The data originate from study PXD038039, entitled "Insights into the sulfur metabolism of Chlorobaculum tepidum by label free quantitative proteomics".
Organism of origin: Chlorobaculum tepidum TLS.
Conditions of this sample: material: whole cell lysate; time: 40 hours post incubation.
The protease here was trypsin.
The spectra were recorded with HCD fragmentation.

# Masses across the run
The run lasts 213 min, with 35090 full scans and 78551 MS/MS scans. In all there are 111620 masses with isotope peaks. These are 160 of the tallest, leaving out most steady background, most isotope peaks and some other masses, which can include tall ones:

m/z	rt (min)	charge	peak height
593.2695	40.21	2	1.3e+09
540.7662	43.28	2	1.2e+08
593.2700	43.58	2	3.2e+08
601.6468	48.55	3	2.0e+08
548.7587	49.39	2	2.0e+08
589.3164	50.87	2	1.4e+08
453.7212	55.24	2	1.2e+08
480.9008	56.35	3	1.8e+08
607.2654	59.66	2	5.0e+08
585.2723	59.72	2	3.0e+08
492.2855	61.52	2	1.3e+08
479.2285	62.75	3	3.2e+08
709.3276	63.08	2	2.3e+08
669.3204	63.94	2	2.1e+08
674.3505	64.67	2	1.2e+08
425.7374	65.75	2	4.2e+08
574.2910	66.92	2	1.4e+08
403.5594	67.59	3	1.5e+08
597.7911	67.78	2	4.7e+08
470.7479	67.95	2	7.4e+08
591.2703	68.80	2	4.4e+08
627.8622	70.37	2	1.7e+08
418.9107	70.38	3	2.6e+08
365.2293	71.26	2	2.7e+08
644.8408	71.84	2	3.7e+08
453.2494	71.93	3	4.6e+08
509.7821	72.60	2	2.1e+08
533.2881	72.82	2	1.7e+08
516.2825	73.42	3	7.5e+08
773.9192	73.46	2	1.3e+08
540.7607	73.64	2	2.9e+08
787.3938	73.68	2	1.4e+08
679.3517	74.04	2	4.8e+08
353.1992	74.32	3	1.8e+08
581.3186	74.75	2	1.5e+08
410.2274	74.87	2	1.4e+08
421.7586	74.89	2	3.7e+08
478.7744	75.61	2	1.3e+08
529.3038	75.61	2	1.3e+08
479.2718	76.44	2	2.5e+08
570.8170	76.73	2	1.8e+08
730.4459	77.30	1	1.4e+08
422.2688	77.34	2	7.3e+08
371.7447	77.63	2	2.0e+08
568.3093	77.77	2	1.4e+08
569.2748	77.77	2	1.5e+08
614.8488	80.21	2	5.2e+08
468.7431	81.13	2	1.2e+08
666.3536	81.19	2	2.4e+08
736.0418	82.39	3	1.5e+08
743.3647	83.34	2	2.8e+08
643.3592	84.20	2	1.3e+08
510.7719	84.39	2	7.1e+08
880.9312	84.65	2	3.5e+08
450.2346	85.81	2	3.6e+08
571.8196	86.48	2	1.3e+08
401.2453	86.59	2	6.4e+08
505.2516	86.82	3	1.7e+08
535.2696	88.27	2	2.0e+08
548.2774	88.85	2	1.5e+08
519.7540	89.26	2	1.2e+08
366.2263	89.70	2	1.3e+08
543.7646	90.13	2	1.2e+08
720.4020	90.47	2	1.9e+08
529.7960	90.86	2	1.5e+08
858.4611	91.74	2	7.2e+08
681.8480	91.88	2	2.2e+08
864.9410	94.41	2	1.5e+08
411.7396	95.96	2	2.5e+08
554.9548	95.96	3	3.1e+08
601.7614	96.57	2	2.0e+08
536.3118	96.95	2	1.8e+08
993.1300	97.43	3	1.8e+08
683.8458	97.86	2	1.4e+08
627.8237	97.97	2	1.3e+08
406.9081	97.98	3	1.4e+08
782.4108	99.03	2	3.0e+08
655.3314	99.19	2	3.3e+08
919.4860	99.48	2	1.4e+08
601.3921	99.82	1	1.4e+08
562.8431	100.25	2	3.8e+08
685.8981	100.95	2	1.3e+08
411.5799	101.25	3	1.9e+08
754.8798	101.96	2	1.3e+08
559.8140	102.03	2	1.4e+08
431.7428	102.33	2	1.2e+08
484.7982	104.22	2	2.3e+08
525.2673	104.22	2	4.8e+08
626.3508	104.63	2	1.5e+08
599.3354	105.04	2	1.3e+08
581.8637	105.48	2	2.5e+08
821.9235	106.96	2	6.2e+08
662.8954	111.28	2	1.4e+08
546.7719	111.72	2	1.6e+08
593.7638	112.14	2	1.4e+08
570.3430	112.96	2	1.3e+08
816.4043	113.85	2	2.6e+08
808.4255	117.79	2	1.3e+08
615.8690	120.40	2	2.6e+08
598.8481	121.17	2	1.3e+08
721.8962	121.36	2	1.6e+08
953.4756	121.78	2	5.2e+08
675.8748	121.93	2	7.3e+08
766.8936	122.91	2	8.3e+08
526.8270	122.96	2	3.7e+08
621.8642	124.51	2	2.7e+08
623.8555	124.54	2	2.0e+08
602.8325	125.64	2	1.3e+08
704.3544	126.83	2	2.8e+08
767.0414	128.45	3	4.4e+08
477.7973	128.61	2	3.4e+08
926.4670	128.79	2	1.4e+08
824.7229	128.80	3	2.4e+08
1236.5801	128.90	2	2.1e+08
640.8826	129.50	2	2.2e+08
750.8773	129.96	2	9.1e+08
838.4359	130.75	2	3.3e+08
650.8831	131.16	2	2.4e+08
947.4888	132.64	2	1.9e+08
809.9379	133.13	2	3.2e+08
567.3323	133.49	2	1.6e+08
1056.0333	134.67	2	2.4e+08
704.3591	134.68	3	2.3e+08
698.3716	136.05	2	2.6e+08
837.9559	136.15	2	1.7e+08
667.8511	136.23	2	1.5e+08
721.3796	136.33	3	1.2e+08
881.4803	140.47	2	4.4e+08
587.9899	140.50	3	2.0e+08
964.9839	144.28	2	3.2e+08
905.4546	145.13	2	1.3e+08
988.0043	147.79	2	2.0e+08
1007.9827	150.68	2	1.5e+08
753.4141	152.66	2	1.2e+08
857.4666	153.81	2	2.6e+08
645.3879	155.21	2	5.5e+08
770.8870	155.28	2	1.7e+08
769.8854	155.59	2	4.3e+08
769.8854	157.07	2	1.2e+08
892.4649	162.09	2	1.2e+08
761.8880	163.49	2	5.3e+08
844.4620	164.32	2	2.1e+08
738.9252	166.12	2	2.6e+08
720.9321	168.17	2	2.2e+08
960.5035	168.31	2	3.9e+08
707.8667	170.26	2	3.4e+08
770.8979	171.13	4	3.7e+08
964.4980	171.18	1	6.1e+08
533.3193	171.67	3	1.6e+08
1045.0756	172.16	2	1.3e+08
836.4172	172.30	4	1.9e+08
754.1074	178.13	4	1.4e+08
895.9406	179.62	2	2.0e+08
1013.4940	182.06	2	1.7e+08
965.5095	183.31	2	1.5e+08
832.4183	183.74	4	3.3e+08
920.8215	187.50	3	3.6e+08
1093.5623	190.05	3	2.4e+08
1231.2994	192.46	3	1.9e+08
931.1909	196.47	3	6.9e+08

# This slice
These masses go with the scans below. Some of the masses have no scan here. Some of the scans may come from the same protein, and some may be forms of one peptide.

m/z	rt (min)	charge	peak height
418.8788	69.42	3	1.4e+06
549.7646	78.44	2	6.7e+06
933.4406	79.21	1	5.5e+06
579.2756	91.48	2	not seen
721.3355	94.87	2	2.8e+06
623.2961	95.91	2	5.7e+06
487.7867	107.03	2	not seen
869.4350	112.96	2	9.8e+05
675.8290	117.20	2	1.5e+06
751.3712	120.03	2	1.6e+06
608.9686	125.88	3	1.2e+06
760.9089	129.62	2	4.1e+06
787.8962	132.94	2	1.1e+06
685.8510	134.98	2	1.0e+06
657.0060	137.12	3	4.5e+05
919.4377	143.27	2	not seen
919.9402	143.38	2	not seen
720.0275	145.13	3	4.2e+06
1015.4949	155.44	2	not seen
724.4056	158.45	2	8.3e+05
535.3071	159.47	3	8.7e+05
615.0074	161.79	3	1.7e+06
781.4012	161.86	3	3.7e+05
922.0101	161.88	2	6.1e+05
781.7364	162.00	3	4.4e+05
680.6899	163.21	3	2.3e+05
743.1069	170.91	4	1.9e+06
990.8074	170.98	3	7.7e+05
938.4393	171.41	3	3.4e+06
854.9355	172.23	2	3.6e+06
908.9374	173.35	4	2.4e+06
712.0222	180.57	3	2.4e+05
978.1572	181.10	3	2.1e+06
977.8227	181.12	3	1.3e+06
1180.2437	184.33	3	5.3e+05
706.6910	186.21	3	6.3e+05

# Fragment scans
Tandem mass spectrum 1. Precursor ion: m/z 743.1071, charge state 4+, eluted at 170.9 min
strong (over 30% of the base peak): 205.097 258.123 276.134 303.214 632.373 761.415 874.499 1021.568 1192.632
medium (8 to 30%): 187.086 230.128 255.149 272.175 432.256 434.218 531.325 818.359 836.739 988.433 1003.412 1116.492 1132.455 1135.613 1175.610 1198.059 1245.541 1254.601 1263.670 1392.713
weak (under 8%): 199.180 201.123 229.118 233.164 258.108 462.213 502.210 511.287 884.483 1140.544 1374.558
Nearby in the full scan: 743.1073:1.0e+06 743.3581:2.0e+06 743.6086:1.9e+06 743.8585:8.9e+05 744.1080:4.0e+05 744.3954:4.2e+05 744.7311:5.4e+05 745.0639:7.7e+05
Fragment annotation: 303.214 [y2 +KR], 432.256 [y3 +E], 531.325 [y4 +V], 632.373 [y5 +T], 761.415 [y6 +E], 874.499 [y7 +I], 1021.568 [y8 +F], 511.287 [y8(2+)], 1135.613 [y9 +N], 1192.632 [y10 +G], 1263.670 [y11 +A], 1392.713 [y12 +E], 1140.544 [y20(2+)], 1198.059 [y21(2+) +D], 1254.601 [y22(2+) +L], 836.739 [y22(3+)], 205.097 [b2 +GF], 276.134 [b3 +A], 462.213 [b4 +W], 1175.610 [y10-17], 187.086 [b2-18], 258.123 [b3-18], 434.218 [a4], 201.123 [internal-TV], 229.118 [internal-LD], 258.108 [internal-QE]
Leading candidate: GFAWLDTGTHESFQEAGNFIETVEKR (confidence 0.99)
From: Glucose-1-phosphate thymidylyltransferase (rfbA, Q8KFM1)

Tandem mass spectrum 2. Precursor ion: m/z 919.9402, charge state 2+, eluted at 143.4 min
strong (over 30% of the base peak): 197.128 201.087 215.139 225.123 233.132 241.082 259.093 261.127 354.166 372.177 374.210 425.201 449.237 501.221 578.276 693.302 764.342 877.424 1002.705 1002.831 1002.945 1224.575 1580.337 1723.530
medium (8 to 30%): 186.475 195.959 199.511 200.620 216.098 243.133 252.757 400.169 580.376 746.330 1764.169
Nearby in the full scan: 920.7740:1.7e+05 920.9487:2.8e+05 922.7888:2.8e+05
Fragment annotation: 449.237 [y4], 578.276 [y5 +E], 693.302 [y6 +D], 764.342 [y7 +A], 877.424 [y8 +I], 1224.575 [y11 +AEF], 243.133 [b2 +EI], 372.177 [b3 +E], 501.221 [b4 +E], 746.330 [y7-18], 225.123 [b2-18], 354.166 [b3-18], 215.139 [a2], 201.087 [internal-AE], 216.098 [internal-NT], 241.082 [internal-EE-18], 259.093 [internal-EE]
Leading candidate: EIEELAEFIADENTSK picked at isotope +1 (confidence 0.99)
From: Transcription-repair-coupling factor (mfd, Q8KEN4)

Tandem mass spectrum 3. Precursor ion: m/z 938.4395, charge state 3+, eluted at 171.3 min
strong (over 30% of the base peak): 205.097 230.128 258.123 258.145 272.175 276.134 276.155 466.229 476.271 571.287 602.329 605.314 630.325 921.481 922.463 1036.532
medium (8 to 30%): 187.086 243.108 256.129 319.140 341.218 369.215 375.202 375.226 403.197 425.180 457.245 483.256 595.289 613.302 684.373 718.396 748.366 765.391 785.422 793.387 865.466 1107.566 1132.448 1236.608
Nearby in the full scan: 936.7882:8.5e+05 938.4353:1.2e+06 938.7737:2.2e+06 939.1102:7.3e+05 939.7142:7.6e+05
Relative to scan 1, this peptide measures about 156.10 Da lighter. Shared peaks include that scan's b2 and b3. Moved by the same mass: that scan's y3 to 276.155 (y2 here), y4 to 375.226 (y3 here), y5 to 476.271 (y4 here), y6 to 605.314 (y5 here), y7 to 718.396 (y6 here).
Fragment annotation: 276.155 [y2 +EK], 375.226 [y3 +V], 476.271 [y4 +T], 605.314 [y5 +E], 718.396 [y6 +I], 865.466 [y7 +F], 1036.532 [y9 +GN], 1107.566 [y10 +A], 1236.608 [y11 +E], 205.097 [b2 +GF], 276.134 [b3 +A], 258.145 [y2-18], 230.128 [y4-17(2+)], 187.086 [b2-18], 258.123 [b3-18], 243.108 [internal-AGN], 319.140 [internal-GNF], 375.202 [internal-NFI], 425.180 [internal-GTHE]
Leading candidate: GFAWLDTGTHESFQEAGNFIETVEK (confidence 0.90)
From: Glucose-1-phosphate thymidylyltransferase (rfbA, Q8KFM1)

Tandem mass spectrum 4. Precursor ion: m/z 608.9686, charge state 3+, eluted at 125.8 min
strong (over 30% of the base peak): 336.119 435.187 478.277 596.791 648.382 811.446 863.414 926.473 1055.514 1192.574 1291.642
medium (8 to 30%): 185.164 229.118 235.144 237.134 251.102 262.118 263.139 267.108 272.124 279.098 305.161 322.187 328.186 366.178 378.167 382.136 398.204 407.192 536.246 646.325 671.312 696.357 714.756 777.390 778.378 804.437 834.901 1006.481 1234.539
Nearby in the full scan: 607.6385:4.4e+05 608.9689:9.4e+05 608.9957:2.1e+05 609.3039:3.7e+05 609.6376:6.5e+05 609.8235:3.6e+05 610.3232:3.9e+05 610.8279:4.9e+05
Fragment annotation: 322.187 [y2 +FR], 478.277 [y4 +GV], 648.382 [y6 +GI], 811.446 [y7 +Y], 926.473 [y8 +D], 1055.514 [y9 +E], 1192.574 [y10 +H], 596.791 [y10(2+)], 1291.642 [y11 +V], 646.325 [y11(2+)], 777.390 [y13(2+) +YV], 834.901 [y14(2+) +D], 863.414 [y15(2+) +G], 272.124 [b3 +VGD], 435.187 [b4 +Y], 1234.539 [b11], 305.161 [y2-17], 407.192 [a4], 235.144 [internal-YV-28], 237.134 [internal-VH], 251.102 [internal-DY-28], 263.139 [internal-YV], 267.108 [internal-HE], 279.098 [internal-DY], 336.119 [internal-GDY], 366.178 [internal-VHE], 378.167 [internal-DYV], 382.136 [internal-HED]
Leading candidate: VGDYVVHEDYGIGVFR (confidence 0.99)
From: Transcription-repair-coupling factor (mfd, Q8KEN4)

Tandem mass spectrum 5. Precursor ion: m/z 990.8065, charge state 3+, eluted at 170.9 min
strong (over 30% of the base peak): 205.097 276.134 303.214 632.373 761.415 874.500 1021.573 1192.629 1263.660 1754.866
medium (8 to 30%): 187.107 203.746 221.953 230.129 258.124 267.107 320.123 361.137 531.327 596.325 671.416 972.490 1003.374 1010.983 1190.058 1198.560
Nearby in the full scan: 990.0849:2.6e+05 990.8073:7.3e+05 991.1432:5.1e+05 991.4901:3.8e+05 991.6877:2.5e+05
Fragment annotation: 303.214 [y2 +KR], 531.327 [y4 +VE], 632.373 [y5 +T], 761.415 [y6 +E], 874.500 [y7 +I], 1021.573 [y8 +F], 1192.629 [y10 +GN], 1263.660 [y11 +A], 1754.866 [y15], 1010.983 [y17(2+) +HE], 205.097 [b2 +GF], 276.134 [b3 +A], 258.124 [b3-18], 267.107 [internal-HE]
Leading candidate: GFAWLDTGTHESFQEAGNFIETVEKR picked at isotope +1 (confidence 0.90)
From: Glucose-1-phosphate thymidylyltransferase (rfbA, Q8KFM1)

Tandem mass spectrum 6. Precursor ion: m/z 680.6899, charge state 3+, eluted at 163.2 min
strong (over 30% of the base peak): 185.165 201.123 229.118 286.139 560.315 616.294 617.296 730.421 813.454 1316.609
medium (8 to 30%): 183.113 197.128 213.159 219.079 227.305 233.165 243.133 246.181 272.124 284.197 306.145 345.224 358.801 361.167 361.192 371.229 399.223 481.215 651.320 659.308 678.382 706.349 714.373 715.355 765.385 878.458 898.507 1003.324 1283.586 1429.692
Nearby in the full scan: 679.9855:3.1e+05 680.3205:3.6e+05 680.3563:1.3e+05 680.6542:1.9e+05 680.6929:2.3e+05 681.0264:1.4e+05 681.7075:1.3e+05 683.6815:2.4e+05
Fragment annotation: 246.181 [y2 +VK], 678.382 [y6], 1316.609 [y11], 1429.692 [y12 +I], 715.355 [y12(2+)], 229.118 [b2 +DL], 286.139 [b3 +G], 399.223 [b4 +L], 706.349 [y12-18(2+)], 201.123 [a2], 371.229 [a4], 284.197 [internal-LGL]
Leading candidate: DLGLLVIDEEQHFGVEVK (confidence 0.90)
From: Transcription-repair-coupling factor (mfd, Q8KEN4)

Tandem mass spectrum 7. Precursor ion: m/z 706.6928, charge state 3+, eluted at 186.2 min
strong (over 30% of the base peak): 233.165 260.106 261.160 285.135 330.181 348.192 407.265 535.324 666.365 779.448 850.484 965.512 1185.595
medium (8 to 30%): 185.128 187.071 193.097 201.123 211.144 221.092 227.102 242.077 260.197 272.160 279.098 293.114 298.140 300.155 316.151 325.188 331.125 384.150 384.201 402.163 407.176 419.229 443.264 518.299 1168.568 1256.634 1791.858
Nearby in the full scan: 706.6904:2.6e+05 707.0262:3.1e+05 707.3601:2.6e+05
Fragment annotation: 260.197 [y2 +LK], 407.265 [y3 +F], 535.324 [y4 +Q], 666.365 [y5 +M], 779.448 [y6 +L], 850.484 [y7 +A], 965.512 [y8 +D], 1185.595 [y10 +GY], 1256.634 [y11 +A], 261.160 [b2 +LF], 348.192 [b3 +S], 518.299 [y4-17], 1168.568 [y10-17], 330.181 [b3-18], 443.264 [b4-18], 233.165 [a2], 185.128 [internal-LA], 187.071 [internal-DA], 193.097 [internal-GY-28], 201.123 [internal-SL], 221.092 [internal-GY], 260.106 [internal-MQ], 272.160 [internal-SLA], 279.098 [internal-YD], 300.155 [internal-DAL], 331.125 [internal-AGSD], 407.176 [internal-MQF], 419.229 [internal-FSLA]
Leading candidate: LFSLAAGSDAGYDALMQFLK (confidence 0.99)
From: Transcription-repair-coupling factor (mfd, Q8KEN4)

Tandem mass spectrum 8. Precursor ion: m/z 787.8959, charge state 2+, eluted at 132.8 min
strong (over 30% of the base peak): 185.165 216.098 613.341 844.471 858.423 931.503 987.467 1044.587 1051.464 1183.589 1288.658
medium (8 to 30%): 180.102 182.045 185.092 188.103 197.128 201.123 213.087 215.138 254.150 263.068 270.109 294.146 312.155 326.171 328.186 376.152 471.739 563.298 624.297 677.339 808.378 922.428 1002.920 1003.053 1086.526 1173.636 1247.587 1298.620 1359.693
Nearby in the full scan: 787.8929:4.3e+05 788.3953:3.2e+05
Fragment annotation: 563.298 [y5], 844.471 [y8 +PAL], 931.503 [y9 +S], 1044.587 [y10 +L], 1173.636 [y11 +E], 1288.658 [y12 +D], 1359.693 [y13 +A], 216.098 [b2 +NT], 270.109 [b3-17], 188.103 [a2]
Leading candidate: NTADELSPALGMLSR (confidence 0.99)
From: Transcription-repair-coupling factor (mfd, Q8KEN4)

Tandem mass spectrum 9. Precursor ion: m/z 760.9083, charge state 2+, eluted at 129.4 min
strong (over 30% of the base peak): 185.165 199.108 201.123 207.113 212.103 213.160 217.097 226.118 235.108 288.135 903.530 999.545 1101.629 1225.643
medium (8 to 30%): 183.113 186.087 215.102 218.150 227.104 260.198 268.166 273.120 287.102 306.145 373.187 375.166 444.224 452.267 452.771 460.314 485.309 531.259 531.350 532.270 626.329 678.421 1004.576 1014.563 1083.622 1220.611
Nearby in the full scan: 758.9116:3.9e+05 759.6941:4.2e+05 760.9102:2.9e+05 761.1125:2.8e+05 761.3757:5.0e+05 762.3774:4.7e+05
Fragment annotation: 260.198 [y2 +IK], 460.314 [y4 +SI], 531.350 [y5 +A], 678.421 [y6 +F], 903.530 [y8 +PQ], 452.267 [y8(2+)], 1004.576 [y9 +T], 1101.629 [y10 +P], 235.108 [b2 +FS], 306.145 [b3 +A], 1083.622 [y10-18], 217.097 [b2-18], 288.135 [b3-18], 207.113 [a2], 183.113 [internal-SI-18], 186.087 [internal-AN], 199.108 [internal-PT], 201.123 [internal-SI], 212.103 [internal-NP], 226.118 [internal-PQ], 273.120 [internal-SAN], 373.187 [internal-PQF], 444.224 [internal-PQFA], 531.259 [internal-PQFAS]
Leading candidate: FSANPTPQFASIIK (confidence 0.99)
From: Transcription-repair-coupling factor (mfd, Q8KEN4)

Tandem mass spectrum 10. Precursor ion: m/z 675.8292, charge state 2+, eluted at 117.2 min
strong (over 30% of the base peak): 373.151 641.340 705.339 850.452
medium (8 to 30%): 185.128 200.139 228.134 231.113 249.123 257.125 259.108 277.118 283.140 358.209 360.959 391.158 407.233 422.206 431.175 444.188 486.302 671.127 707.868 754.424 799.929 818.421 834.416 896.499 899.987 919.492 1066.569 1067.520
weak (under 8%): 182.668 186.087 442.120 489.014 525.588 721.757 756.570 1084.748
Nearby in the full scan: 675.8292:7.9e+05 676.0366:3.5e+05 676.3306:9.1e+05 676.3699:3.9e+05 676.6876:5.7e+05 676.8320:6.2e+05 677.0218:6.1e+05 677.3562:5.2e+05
Fragment annotation: 422.206 [y3 +M[Oxidation]QK], 705.339 [y5 +PW], 818.421 [y6 +L], 277.118 [b2 +EF], 391.158 [b3 +N], 358.209 [y3-64], 641.340 [y5-64], 754.424 [y6-64], 896.499 [y8-64], 259.108 [b2-18], 373.151 [b3-18], 444.188 [b4-18], 249.123 [a2], 257.125 [internal-NAA], 431.175 [internal-PWM[Oxidation]]
Leading candidate: EFNAALPWM[Oxidation]QK (confidence 0.99)
From: TPR domain protein (CT1837, Q8KBF0)

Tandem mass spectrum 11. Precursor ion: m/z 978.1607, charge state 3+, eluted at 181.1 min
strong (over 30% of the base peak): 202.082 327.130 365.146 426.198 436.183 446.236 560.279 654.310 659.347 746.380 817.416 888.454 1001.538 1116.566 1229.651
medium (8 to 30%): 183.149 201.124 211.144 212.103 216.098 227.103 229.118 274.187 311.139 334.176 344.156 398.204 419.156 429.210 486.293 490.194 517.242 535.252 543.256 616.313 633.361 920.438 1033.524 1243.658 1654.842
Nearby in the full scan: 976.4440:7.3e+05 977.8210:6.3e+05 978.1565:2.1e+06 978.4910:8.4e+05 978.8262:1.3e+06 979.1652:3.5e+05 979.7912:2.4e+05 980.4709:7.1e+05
Fragment annotation: 446.236 [y4], 560.279 [y5 +N], 659.347 [y6 +V], 746.380 [y7 +S], 817.416 [y8 +A], 888.454 [y9 +A], 1001.538 [y10 +I], 1116.566 [y11 +D], 1229.651 [y12 +I], 1654.842 [y16], 202.082 [b2 +SN], 365.146 [b3 +Y], 436.183 [b4 +A], 535.252 [b5 +V], 429.210 [y4-17], 543.256 [y5-17], 419.156 [b4-17], 517.242 [b5-18], 616.313 [b6-18], 201.124 [internal-ID-28], 212.103 [internal-PN], 229.118 [internal-ID], 311.139 [internal-YF], 327.130 [internal-PND], 334.176 [internal-YAV], 398.204 [internal-SVNP], 426.198 [internal-PNDV], 490.194 [internal-YPND], 654.310 [internal-PNDVID]
Leading candidate: SNYAVVGLYFYPNDVIDIAASVNPSSR picked at isotope +1 (confidence 0.99)
From: Glucose-1-phosphate thymidylyltransferase (rfbA, Q8KFM1)

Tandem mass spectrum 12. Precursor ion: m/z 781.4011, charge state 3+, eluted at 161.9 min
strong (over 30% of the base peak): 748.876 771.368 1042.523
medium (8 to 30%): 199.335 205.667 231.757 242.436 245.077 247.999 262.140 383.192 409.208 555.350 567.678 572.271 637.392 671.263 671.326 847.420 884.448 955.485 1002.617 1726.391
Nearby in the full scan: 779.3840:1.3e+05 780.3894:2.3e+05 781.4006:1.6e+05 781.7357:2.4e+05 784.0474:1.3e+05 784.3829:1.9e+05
Fragment annotation: 262.140 [y2 +DK], 409.208 [y3 +F], 572.271 [y4 +Y], 771.368 [y7 +GAA], 884.448 [y8 +L], 955.485 [y9 +A], 1042.523 [y10 +S], 555.350 [b5], 383.192 [internal-PGLD]
Leading candidate: AIKLEPGLDEAYSALGAAYFDK (confidence 0.90)
From: TPR domain protein (CT1837, Q8KBF0)

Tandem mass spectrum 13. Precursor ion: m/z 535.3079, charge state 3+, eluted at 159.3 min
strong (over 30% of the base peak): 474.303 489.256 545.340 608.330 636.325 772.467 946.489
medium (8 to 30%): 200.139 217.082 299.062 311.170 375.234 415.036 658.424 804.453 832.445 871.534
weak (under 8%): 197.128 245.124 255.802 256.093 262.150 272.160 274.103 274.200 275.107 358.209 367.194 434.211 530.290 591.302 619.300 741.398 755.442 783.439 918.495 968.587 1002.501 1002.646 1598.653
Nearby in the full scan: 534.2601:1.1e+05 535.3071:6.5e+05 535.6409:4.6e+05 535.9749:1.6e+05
Fragment annotation: 262.150 [y2 +SR], 375.234 [y3 +L], 474.303 [y4 +V], 545.340 [y5 +A], 658.424 [y6 +I], 772.467 [y7 +N], 871.534 [y8 +V], 968.587 [y9 +P], 489.256 [b4], 636.325 [b5 +F], 367.194 [b6(2+) +P], 832.445 [b7 +V], 946.489 [b8 +N], 530.290 [b9(2+) +I], 245.124 [y2-17], 358.209 [y3-17], 755.442 [y7-17], 619.300 [b5-17], 608.330 [a5], 804.453 [a7], 918.495 [a8], 197.128 [internal-PV], 311.170 [internal-PVN]
Leading candidate: RFANFPVNIAVLSR (confidence 0.99)
From: Transcription-repair-coupling factor (mfd, Q8KEN4)

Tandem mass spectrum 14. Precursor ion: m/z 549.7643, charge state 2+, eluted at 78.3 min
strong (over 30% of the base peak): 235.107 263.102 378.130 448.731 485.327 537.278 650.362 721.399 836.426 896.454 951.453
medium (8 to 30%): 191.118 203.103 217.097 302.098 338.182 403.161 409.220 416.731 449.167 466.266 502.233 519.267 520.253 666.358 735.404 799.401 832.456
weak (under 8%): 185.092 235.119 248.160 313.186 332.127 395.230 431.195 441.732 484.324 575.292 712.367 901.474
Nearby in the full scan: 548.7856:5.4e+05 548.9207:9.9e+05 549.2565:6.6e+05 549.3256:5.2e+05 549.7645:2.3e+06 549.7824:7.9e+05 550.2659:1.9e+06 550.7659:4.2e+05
Fragment annotation: 338.182 [y2 +YR], 409.220 [y3 +A], 537.278 [y4 +Q], 650.362 [y5 +I], 721.399 [y6 +A], 836.426 [y7 +D], 951.453 [y8 +D], 263.102 [b2 +FD], 378.130 [b3 +D], 449.167 [b4 +A], 519.267 [y4-18], 520.253 [y4-17], 235.107 [a2], 302.098 [internal-DDA], 313.186 [internal-AIQ]
Leading candidate: FDDAIQAYR (confidence 0.99)
From: TPR domain protein (CT1837, Q8KBF0)
Apparently also in the isolation window: TTPSM[Oxidation]VAFTK [z=2] - 203.103 [b2], 248.160 [y2], 395.230 [y3], 466.266 [y4], 712.367 [y6], 799.401 [y7], 896.454 [y8]

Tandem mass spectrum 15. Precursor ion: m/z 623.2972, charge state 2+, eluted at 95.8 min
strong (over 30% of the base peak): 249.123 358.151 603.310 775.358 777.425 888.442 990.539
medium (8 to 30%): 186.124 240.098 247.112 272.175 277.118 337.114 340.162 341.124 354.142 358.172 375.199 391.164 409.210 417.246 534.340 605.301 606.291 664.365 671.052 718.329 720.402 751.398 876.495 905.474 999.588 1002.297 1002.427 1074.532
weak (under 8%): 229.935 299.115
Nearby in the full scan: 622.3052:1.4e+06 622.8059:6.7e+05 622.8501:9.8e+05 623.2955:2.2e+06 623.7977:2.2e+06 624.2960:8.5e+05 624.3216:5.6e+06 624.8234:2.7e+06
Fragment annotation: 417.246 [y3 +IER], 603.310 [y5 +AD], 775.358 [y7 +GD], 888.442 [y8 +I], 358.151 [b3 +NGW], 341.124 [b3-17]
Leading candidate: NGWIGDADIER (confidence 0.99)
From: Glucose-1-phosphate thymidylyltransferase (rfbA, Q8KFM1)

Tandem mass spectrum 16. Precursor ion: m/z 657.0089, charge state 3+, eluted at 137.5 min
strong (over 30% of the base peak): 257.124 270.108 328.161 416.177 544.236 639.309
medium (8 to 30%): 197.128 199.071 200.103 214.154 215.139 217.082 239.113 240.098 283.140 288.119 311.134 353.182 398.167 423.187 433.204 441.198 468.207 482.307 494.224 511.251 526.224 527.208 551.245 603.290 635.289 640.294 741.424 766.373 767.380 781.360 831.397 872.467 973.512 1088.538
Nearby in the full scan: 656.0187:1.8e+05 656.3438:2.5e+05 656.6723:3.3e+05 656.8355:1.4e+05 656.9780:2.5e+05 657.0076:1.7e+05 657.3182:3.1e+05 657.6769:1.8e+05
Fragment annotation: 482.307 [y4], 741.424 [y7 +SAT], 872.467 [y8 +M], 973.512 [y9 +T], 781.360 [b7]
Leading candidate: HQFPGVDTLTMSATPIPR picked at isotope +1 (confidence 0.75)
From: Transcription-repair-coupling factor (mfd, Q8KEN4), if the peptide is right

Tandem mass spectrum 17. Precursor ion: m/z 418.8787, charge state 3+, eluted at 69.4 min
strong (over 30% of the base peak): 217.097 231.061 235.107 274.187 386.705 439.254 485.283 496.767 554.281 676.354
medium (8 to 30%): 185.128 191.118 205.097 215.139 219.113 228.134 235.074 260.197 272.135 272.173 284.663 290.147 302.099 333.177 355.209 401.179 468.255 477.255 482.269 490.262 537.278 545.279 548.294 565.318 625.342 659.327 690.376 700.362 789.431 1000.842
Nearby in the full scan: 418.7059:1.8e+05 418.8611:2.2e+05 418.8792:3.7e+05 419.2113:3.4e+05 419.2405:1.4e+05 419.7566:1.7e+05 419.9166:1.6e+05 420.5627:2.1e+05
Fragment annotation: 565.318 [y4], 439.254 [y7(2+) +AIQ], 496.767 [y8(2+) +D], 554.281 [y9(2+) +D], 477.255 [y3-17], 548.294 [y4-17], 676.354 [y5-17], 789.431 [y6-17], 545.279 [y9-18(2+)], 235.107 [a2], 302.099 [internal-DDA]
Leading candidate: FDDAIQAYRR (confidence 0.90)
From: TPR domain protein (CT1837, Q8KBF0)

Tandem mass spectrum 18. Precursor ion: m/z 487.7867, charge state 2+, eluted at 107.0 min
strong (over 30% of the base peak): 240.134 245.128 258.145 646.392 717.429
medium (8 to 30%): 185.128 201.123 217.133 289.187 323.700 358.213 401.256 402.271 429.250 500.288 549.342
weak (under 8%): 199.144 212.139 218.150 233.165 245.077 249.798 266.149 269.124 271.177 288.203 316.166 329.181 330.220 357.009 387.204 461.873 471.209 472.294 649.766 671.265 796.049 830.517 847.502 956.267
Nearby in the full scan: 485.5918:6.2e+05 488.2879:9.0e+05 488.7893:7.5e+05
Fragment annotation: 218.150 [y2 +AK], 289.187 [y3 +A], 402.271 [y4 +I], 549.342 [y5 +F], 646.392 [y6 +P], 323.700 [y6(2+)], 717.429 [y7 +A], 830.517 [y8 +L], 258.145 [b3 +GSL], 329.181 [b4 +A], 201.123 [y2-17], 271.177 [y3-18], 240.134 [b3-18], 185.128 [internal-LA], 217.133 [internal-PF-28], 245.128 [internal-PF], 316.166 [internal-APF], 358.213 [internal-PFI], 429.250 [internal-LAPF], 500.288 [internal-PFIAA]
Leading candidate: GSLAPFIAAK (confidence 0.99)
From: Transcription-repair-coupling factor (mfd, Q8KEN4)

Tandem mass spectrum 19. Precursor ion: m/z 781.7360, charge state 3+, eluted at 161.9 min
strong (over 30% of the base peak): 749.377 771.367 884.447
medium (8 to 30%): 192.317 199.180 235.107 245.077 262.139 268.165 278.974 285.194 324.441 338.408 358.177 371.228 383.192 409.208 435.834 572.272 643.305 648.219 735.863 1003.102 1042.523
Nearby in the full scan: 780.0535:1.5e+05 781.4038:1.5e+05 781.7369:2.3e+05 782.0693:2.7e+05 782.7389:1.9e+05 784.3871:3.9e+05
Fragment annotation: 262.139 [y2 +DK], 409.208 [y3 +F], 572.272 [y4 +Y], 643.305 [y5 +A], 771.367 [y7 +GA], 884.447 [y8 +L], 1042.523 [y10 +SA], 268.165 [internal-PGL], 371.228 [internal-KLE], 383.192 [internal-PGLD]
Leading candidate: AIKLEPGLDEAYSALGAAYFDK picked at isotope +1 (confidence 0.90)
From: TPR domain protein (CT1837, Q8KBF0)

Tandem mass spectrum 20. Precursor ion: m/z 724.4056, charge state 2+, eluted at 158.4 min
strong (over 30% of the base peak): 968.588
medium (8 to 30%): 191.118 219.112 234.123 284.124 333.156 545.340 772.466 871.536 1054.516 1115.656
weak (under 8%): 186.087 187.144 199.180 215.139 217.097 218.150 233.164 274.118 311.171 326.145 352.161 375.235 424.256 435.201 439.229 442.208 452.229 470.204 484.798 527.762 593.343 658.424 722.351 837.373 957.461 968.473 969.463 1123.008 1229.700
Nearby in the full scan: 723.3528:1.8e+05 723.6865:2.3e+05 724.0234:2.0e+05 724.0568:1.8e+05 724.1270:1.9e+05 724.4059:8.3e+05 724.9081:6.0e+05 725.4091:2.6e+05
Compared with scan 13, this peptide measures about 156.11 Da lighter. Shared peaks include that scan's y3, y5, y6, y7, y8 and y9. Moved by the same mass: scan 13's b4 to 333.156 (b3 here).
Fragment annotation: 375.235 [y3 +LSR], 545.340 [y5 +AV], 658.424 [y6 +I], 772.466 [y7 +N], 871.536 [y8 +V], 968.588 [y9 +P], 484.798 [y9(2+)], 1115.656 [y10 +F], 1229.700 [y11 +N], 219.112 [b2 +FA], 333.156 [b3 +N], 191.118 [a2], 186.087 [internal-AN], 311.171 [internal-PVN], 424.256 [internal-PVNI]
Leading candidate: FANFPVNIAVLSR (confidence 0.99)
From: Transcription-repair-coupling factor (mfd, Q8KEN4)

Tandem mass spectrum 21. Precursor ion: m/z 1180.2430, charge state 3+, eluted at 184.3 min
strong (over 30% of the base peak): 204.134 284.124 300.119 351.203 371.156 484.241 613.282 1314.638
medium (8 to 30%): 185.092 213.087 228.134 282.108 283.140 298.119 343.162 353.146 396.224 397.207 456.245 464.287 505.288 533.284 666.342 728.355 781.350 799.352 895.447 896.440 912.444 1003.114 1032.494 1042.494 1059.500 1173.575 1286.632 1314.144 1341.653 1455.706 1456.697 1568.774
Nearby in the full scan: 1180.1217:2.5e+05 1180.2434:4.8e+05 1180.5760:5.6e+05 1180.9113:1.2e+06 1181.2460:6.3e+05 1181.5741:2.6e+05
Fragment annotation: 204.134 [y2 +GK], 351.203 [y3 +F], 464.287 [y4 +I], 666.342 [y6 +SD], 896.440 [y8 +TE], 1059.500 [y9 +Y], 1286.632 [y11 +NL], 1314.144 [y24(2+)], 185.092 [b2 +SP], 300.119 [b3 +D], 371.156 [b4 +A], 484.241 [b5 +I], 613.282 [b6 +E], 912.444 [b8 +WI], 282.108 [b3-18], 353.146 [b4-18], 781.350 [b7-18], 343.162 [a4], 456.245 [a5], 213.087 [internal-PD], 228.134 [internal-NL], 283.140 [internal-PAN], 284.124 [internal-PDA], 396.224 [internal-IPAN], 397.207 [internal-PDAI], 533.284 [internal-PANLH], 1314.638 [y24(2+) iso1]
Leading candidate: SPDAIEWIPANLHSGFAFGELNLYTESDIFGK (confidence 0.90)
From: Transcription-repair-coupling factor (mfd, Q8KEN4)

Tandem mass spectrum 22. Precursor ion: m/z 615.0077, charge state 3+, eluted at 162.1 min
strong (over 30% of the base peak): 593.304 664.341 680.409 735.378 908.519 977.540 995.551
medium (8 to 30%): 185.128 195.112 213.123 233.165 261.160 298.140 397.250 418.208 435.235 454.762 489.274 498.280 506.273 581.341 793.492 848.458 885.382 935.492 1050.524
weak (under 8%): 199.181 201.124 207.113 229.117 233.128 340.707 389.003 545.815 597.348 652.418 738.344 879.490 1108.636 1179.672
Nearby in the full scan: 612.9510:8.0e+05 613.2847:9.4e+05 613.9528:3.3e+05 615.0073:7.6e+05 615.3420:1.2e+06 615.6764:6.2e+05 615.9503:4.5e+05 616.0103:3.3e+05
Fragment annotation: 435.235 [y3 +PYR], 506.273 [y4 +A], 593.304 [y5 +S], 664.341 [y6 +A], 735.378 [y7 +A], 848.458 [y8 +L], 935.492 [y9 +S], 1050.524 [y10 +D], 581.341 [b5], 680.409 [b6 +V], 340.707 [b6(2+)], 793.492 [b7 +L], 397.250 [b7(2+)], 908.519 [b8 +D], 454.762 [b8(2+)], 995.551 [b9 +S], 498.280 [b9(2+)], 1108.636 [b10 +L], 1179.672 [b11 +A], 418.208 [y3-17], 977.540 [b9-18], 489.274 [b9-18(2+)], 545.815 [b10-18(2+)], 652.418 [a6], 185.128 [internal-LA], 201.124 [internal-SL], 229.117 [internal-DL]
Leading candidate: RPVDLVLDSLAASAPYR (confidence 0.99)
From: Transcription-repair-coupling factor (mfd, Q8KEN4)

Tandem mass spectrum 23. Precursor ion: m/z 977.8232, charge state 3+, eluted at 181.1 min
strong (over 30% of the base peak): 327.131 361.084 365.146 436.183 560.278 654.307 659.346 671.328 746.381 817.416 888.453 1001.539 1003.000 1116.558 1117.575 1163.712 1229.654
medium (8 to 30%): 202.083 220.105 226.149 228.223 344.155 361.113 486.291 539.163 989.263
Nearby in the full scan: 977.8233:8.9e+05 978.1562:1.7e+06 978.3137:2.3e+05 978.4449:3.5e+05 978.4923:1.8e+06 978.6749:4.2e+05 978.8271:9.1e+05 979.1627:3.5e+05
Fragment annotation: 560.278 [y5], 659.346 [y6 +V], 746.381 [y7 +S], 817.416 [y8 +A], 888.453 [y9 +A], 1001.539 [y10 +I], 1116.558 [y11 +D], 1229.654 [y12 +I], 202.083 [b2 +SN], 365.146 [b3 +Y], 436.183 [b4 +A], 327.131 [internal-PND], 654.307 [internal-PNDVID]
Leading candidate: SNYAVVGLYFYPNDVIDIAASVNPSSR (confidence 0.90)
From: Glucose-1-phosphate thymidylyltransferase (rfbA, Q8KFM1)

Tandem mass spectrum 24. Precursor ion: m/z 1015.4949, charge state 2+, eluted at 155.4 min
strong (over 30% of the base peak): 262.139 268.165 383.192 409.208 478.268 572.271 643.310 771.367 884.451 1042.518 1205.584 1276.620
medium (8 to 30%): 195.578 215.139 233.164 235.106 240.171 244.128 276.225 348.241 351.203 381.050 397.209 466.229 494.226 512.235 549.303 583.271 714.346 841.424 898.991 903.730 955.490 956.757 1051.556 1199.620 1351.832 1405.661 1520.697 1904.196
Compared with scan 12, the neutral mass is about 312.21 Da lighter. The peaks in common include that scan's y2, y3, y4, y7, y8, y9 and y10.
Fragment annotation: 262.139 [y2 +DK], 409.208 [y3 +F], 572.271 [y4 +Y], 643.310 [y5 +A], 714.346 [y6 +A], 771.367 [y7 +G], 884.451 [y8 +L], 955.490 [y9 +A], 1042.518 [y10 +S], 1205.584 [y11 +Y], 1276.620 [y12 +A], 1405.661 [y13 +E], 1520.697 [y14 +D], 397.209 [b4], 244.128 [y2-18], 215.139 [a2], 235.106 [internal-AY], 268.165 [internal-PGL], 383.192 [internal-PGLD], 512.235 [internal-PGLDE], 583.271 [internal-PGLDEA]
Leading candidate: LEPGLDEAYSALGAAYFDK (confidence 0.99)
From: TPR domain protein (CT1837, Q8KBF0)

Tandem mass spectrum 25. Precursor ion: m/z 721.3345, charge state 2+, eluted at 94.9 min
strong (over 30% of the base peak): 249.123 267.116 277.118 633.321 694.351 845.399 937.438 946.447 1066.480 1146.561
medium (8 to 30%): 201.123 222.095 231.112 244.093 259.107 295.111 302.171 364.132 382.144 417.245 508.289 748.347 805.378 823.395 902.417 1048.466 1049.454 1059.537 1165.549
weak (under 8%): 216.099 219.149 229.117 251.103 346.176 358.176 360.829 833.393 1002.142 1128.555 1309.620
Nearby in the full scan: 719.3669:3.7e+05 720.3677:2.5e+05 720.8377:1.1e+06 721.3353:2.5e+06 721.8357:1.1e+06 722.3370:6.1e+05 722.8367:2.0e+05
Fragment annotation: 508.289 [y4], 694.351 [y6 +GE], 823.395 [y7 +E], 937.438 [y8 +N], 1066.480 [y9 +E], 1165.549 [y10 +V], 277.118 [b2 +EF], 805.378 [y7-18], 1048.466 [y9-18], 1049.454 [y9-17], 259.107 [b2-18], 358.176 [b3-18], 249.123 [a2], 201.123 [internal-VE-28], 216.099 [internal-EN-28], 229.117 [internal-VE], 244.093 [internal-EN]
Leading candidate: EFVENEGEFSVR (confidence 0.99)
From: Transcription-repair-coupling factor (mfd, Q8KEN4)
Apparently also in the isolation window: MYSLTPDSEIER [z=2] - 295.111 [b2], 382.144 [b3], 417.245 [y3], 633.321 [y5], 748.347 [y6], 845.399 [y7], 946.447 [y8], 1059.537 [y9], 1146.561 [y10], 1309.620 [y11]

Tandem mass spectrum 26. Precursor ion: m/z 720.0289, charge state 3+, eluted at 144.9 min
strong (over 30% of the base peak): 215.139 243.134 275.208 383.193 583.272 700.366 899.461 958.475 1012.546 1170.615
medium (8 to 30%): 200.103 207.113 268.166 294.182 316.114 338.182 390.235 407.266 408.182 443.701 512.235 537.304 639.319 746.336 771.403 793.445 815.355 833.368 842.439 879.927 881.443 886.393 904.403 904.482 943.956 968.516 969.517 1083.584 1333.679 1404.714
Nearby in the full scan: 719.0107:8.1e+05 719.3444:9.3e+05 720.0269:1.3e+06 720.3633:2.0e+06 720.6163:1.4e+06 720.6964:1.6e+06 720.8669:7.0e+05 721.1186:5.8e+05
Against scan 24, the neutral mass is about 128.09 Da heavier. Moved by the same mass: scan 24's y2 to 390.235 (y3 here), y3 to 537.304 (y4 here), y4 to 700.366 (y5 here), y5 to 771.403 (y6 here), y6 to 842.439 (y7 here).
Fragment annotation: 275.208 [y2 +KK], 390.235 [y3 +D], 537.304 [y4 +F], 700.366 [y5 +Y], 771.403 [y6 +A], 842.439 [y7 +A], 899.461 [y8 +G], 1012.546 [y9 +L], 1083.584 [y10 +A], 1170.615 [y11 +S], 1333.679 [y12 +Y], 1404.714 [y13 +A], 881.443 [y16(2+) +LDE], 958.475 [y18(2+) +PG], 639.319 [y18(3+)], 243.134 [b2 +LE], 215.139 [a2], 200.103 [internal-GAA], 268.166 [internal-PGL], 316.114 [internal-DEA], 383.193 [internal-PGLD], 512.235 [internal-PGLDE], 583.272 [internal-PGLDEA]
Leading candidate: LEPGLDEAYSALGAAYFDKK (confidence 0.99)
From: TPR domain protein (CT1837, Q8KBF0)

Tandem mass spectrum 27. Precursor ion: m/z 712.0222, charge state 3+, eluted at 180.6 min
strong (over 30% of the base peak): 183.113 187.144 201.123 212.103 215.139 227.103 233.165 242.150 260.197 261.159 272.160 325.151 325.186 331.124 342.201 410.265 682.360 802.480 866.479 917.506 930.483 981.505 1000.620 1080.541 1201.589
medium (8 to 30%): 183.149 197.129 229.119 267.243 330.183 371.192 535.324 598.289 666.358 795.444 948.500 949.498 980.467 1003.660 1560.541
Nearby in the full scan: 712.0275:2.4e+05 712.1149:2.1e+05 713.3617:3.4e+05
Compared with scan 7, this peptide measures about 15.99 Da heavier. Shared peaks include that scan's b2, y2 and y4. Shifted by that mass: that scan's y5 to 682.360, y6 to 795.444, y7 to 866.479, y8 to 981.505, y10 to 1201.589.
Fragment annotation: 260.197 [y2 +LK], 535.324 [y4 +QF], 682.360 [y5 +M[Oxidation]], 795.444 [y6 +L], 866.479 [y7 +A], 981.505 [y8 +D], 1201.589 [y10 +GY], 261.159 [b2 +LF], 802.480 [y7-64], 917.506 [y8-64], 330.183 [b3-18], 233.165 [a2], 272.160 [internal-SLA], 331.124 [internal-AGSD]
Leading candidate: LFSLAAGSDAGYDALM[Oxidation]QFLK (confidence 0.90)
From: Transcription-repair-coupling factor (mfd, Q8KEN4)

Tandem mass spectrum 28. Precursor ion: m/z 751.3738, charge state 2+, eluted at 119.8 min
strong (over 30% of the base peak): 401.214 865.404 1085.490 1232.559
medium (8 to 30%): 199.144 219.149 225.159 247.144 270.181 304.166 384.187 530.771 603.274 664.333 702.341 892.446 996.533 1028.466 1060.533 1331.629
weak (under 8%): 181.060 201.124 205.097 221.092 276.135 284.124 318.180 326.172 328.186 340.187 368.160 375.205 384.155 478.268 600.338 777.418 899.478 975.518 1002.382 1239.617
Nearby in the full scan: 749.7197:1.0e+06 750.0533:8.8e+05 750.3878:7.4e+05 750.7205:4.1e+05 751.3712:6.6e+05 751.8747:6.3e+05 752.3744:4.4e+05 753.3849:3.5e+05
Fragment annotation: 401.214 [y3 +PER], 603.274 [y5 +SD], 702.341 [y6 +V], 865.404 [y7 +Y], 1028.466 [y8 +Y], 1085.490 [y9 +G], 1232.559 [y10 +F], 1331.629 [y11 +V], 270.181 [b3 +AVV], 384.187 [y3-17], 199.144 [internal-VV], 205.097 [internal-FG], 219.149 [internal-VF-28], 221.092 [internal-GY], 247.144 [internal-VF], 304.166 [internal-VFG], 368.160 [internal-FGY], 384.155 [internal-GYY]
Leading candidate: AVVFGYYVSDPER (confidence 0.90)
From: Glucose-1-phosphate thymidylyltransferase (rfbA, Q8KFM1)

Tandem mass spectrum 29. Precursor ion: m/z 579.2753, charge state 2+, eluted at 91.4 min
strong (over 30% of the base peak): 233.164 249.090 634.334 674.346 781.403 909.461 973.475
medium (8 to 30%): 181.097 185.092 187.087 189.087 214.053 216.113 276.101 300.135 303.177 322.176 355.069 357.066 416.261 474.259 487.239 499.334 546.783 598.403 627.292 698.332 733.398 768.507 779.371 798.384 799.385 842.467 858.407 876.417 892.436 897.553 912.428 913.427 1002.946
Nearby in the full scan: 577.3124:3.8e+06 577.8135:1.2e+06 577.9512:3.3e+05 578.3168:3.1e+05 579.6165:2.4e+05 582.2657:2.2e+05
Fragment annotation: 303.177 [y3 +GAR], 416.261 [y4 +L], 634.334 [y6 +SM], 781.403 [y7 +F], 909.461 [y8 +Q], 249.090 [b2 +TM[Oxidation]], 892.436 [y8-17], 185.092 [b2-64]
Leading candidate: TM[Oxidation]QFSMLGAR (confidence 0.99)
From: Transcription-repair-coupling factor (mfd, Q8KEN4)

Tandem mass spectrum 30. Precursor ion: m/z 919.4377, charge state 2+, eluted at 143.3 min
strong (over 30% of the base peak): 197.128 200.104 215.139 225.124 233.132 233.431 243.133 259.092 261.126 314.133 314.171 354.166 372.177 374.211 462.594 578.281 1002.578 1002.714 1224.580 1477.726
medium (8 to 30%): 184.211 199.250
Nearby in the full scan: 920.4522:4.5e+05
Fragment annotation: 578.281 [y5], 1224.580 [y11], 243.133 [b2 +EI], 372.177 [b3 +E], 225.124 [b2-18], 354.166 [b3-18], 215.139 [a2], 314.171 [internal-ELA]
Leading candidate: EIEELAEFIADENTSK (confidence 0.90)
From: Transcription-repair-coupling factor (mfd, Q8KEN4)

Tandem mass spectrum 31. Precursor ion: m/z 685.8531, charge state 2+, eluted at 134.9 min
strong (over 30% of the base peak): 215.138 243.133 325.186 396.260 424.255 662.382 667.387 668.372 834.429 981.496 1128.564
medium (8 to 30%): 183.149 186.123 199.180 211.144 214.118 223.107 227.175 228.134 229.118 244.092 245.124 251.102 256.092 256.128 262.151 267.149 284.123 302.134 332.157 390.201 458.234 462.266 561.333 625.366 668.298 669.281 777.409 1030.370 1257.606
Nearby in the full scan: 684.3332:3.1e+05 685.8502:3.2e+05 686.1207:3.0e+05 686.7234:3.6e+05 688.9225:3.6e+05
Fragment annotation: 462.266 [y4], 561.333 [y5 +V], 662.382 [y6 +T], 777.409 [y7 +D], 834.429 [y8 +G], 981.496 [y9 +F], 1128.564 [y10 +F], 1257.606 [y11 +E], 243.133 [b2 +IE], 390.201 [b3 +F], 215.138 [a2]
Leading candidate: IEFFGDTVSSLR (confidence 0.98)
From: Transcription-repair-coupling factor (mfd, Q8KEN4)

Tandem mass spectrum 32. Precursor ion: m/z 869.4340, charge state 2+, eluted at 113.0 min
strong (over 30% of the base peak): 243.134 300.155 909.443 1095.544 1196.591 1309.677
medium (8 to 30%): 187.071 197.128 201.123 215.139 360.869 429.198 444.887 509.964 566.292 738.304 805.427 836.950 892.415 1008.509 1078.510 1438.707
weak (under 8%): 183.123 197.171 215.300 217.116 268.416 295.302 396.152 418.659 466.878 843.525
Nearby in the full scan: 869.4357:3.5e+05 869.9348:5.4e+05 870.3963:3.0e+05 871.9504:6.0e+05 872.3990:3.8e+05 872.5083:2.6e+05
Fragment annotation: 566.292 [y4], 909.443 [y7 +NQT], 1008.509 [y8 +V], 1095.544 [y9 +S], 1196.591 [y10 +T], 1309.677 [y11 +I], 1438.707 [y12 +E], 187.071 [b2 +GE], 300.155 [b3 +L], 429.198 [b4 +E], 892.415 [y7-17], 1078.510 [y9-17], 197.128 [internal-IT-18], 215.139 [internal-IT], 243.134 [internal-EL]
Leading candidate: GELEITSVNQTYLDR (confidence 0.99)
From: Glucose-1-phosphate thymidylyltransferase (rfbA, Q8KFM1)

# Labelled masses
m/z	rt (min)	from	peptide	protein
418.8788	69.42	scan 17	FDDAIQAYRR	TPR domain protein (Q8KBF0)
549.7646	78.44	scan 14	FDDAIQAYR	TPR domain protein (Q8KBF0)
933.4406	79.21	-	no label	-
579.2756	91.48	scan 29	TM[Oxidation]QFSMLGAR	mfd
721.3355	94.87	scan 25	EFVENEGEFSVR	mfd
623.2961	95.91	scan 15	NGWIGDADIER	rfbA
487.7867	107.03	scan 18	GSLAPFIAAK	mfd
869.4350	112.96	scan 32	GELEITSVNQTYLDR	rfbA
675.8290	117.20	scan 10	EFNAALPWM[Oxidation]QK	TPR domain protein (Q8KBF0)
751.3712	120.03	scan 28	AVVFGYYVSDPER	rfbA
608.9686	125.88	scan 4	VGDYVVHEDYGIGVFR	mfd
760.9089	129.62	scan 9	FSANPTPQFASIIK	mfd
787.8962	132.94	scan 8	NTADELSPALGMLSR	mfd
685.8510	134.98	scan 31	IEFFGDTVSSLR	mfd
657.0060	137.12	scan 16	HQFPGVDTLTMSATPIPR picked at isotope +1 (uncertain)	mfd, if the peptide is right
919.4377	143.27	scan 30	EIEELAEFIADENTSK	mfd
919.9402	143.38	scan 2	EIEELAEFIADENTSK picked at isotope +1	mfd
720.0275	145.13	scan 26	LEPGLDEAYSALGAAYFDKK	TPR domain protein (Q8KBF0)
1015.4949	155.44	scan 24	LEPGLDEAYSALGAAYFDK	TPR domain protein (Q8KBF0)
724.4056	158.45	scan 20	FANFPVNIAVLSR	mfd
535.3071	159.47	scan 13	RFANFPVNIAVLSR	mfd
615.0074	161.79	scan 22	RPVDLVLDSLAASAPYR	mfd
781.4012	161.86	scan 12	AIKLEPGLDEAYSALGAAYFDK	TPR domain protein (Q8KBF0)
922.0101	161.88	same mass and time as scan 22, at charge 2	RPVDLVLDSLAASAPYR	mfd
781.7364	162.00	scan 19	AIKLEPGLDEAYSALGAAYFDK picked at isotope +1	TPR domain protein (Q8KBF0)
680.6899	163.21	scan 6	DLGLLVIDEEQHFGVEVK	mfd
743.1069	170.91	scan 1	GFAWLDTGTHESFQEAGNFIETVEKR	rfbA
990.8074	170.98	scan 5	GFAWLDTGTHESFQEAGNFIETVEKR picked at isotope +1	rfbA
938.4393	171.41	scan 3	GFAWLDTGTHESFQEAGNFIETVEK	rfbA
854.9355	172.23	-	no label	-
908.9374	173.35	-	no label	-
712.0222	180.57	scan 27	LFSLAAGSDAGYDALM[Oxidation]QFLK	mfd
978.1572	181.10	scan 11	SNYAVVGLYFYPNDVIDIAASVNPSSR picked at isotope +1	rfbA
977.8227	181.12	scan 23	SNYAVVGLYFYPNDVIDIAASVNPSSR	rfbA
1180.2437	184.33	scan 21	SPDAIEWIPANLHSGFAFGELNLYTESDIFGK	mfd
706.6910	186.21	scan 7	LFSLAAGSDAGYDALMQFLK	mfd

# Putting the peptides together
- Scans 1, 3, 5, 11, 15, 23, 28 and 32: 6 peptides of Glucose-1-phosphate thymidylyltransferase (rfbA, Q8KFM1). These scans cover residues 133-145, 169-210, 221-246 and 261-271 of its 293 residues.
- Scans 2, 4, 6, 7, 8, 9, 13, 18, 20, 21, 22, 25, 27, 29, 30 and 31: 14 peptides of Transcription-repair-coupling factor (mfd, Q8KEN4). These scans cover residues 26-56, 80-89, 125-139, 166-185, 193-204, 221-232, 354-401, 426-441, 619-632, 669-686 and 709-718 of its 1113 residues. Scan 16 may belong here too.
- Scans 10, 12, 14, 17, 19, 24 and 26: 6 peptides of TPR domain protein (CT1837, Q8KBF0). These scans cover residues 28-71 of its 165 residues.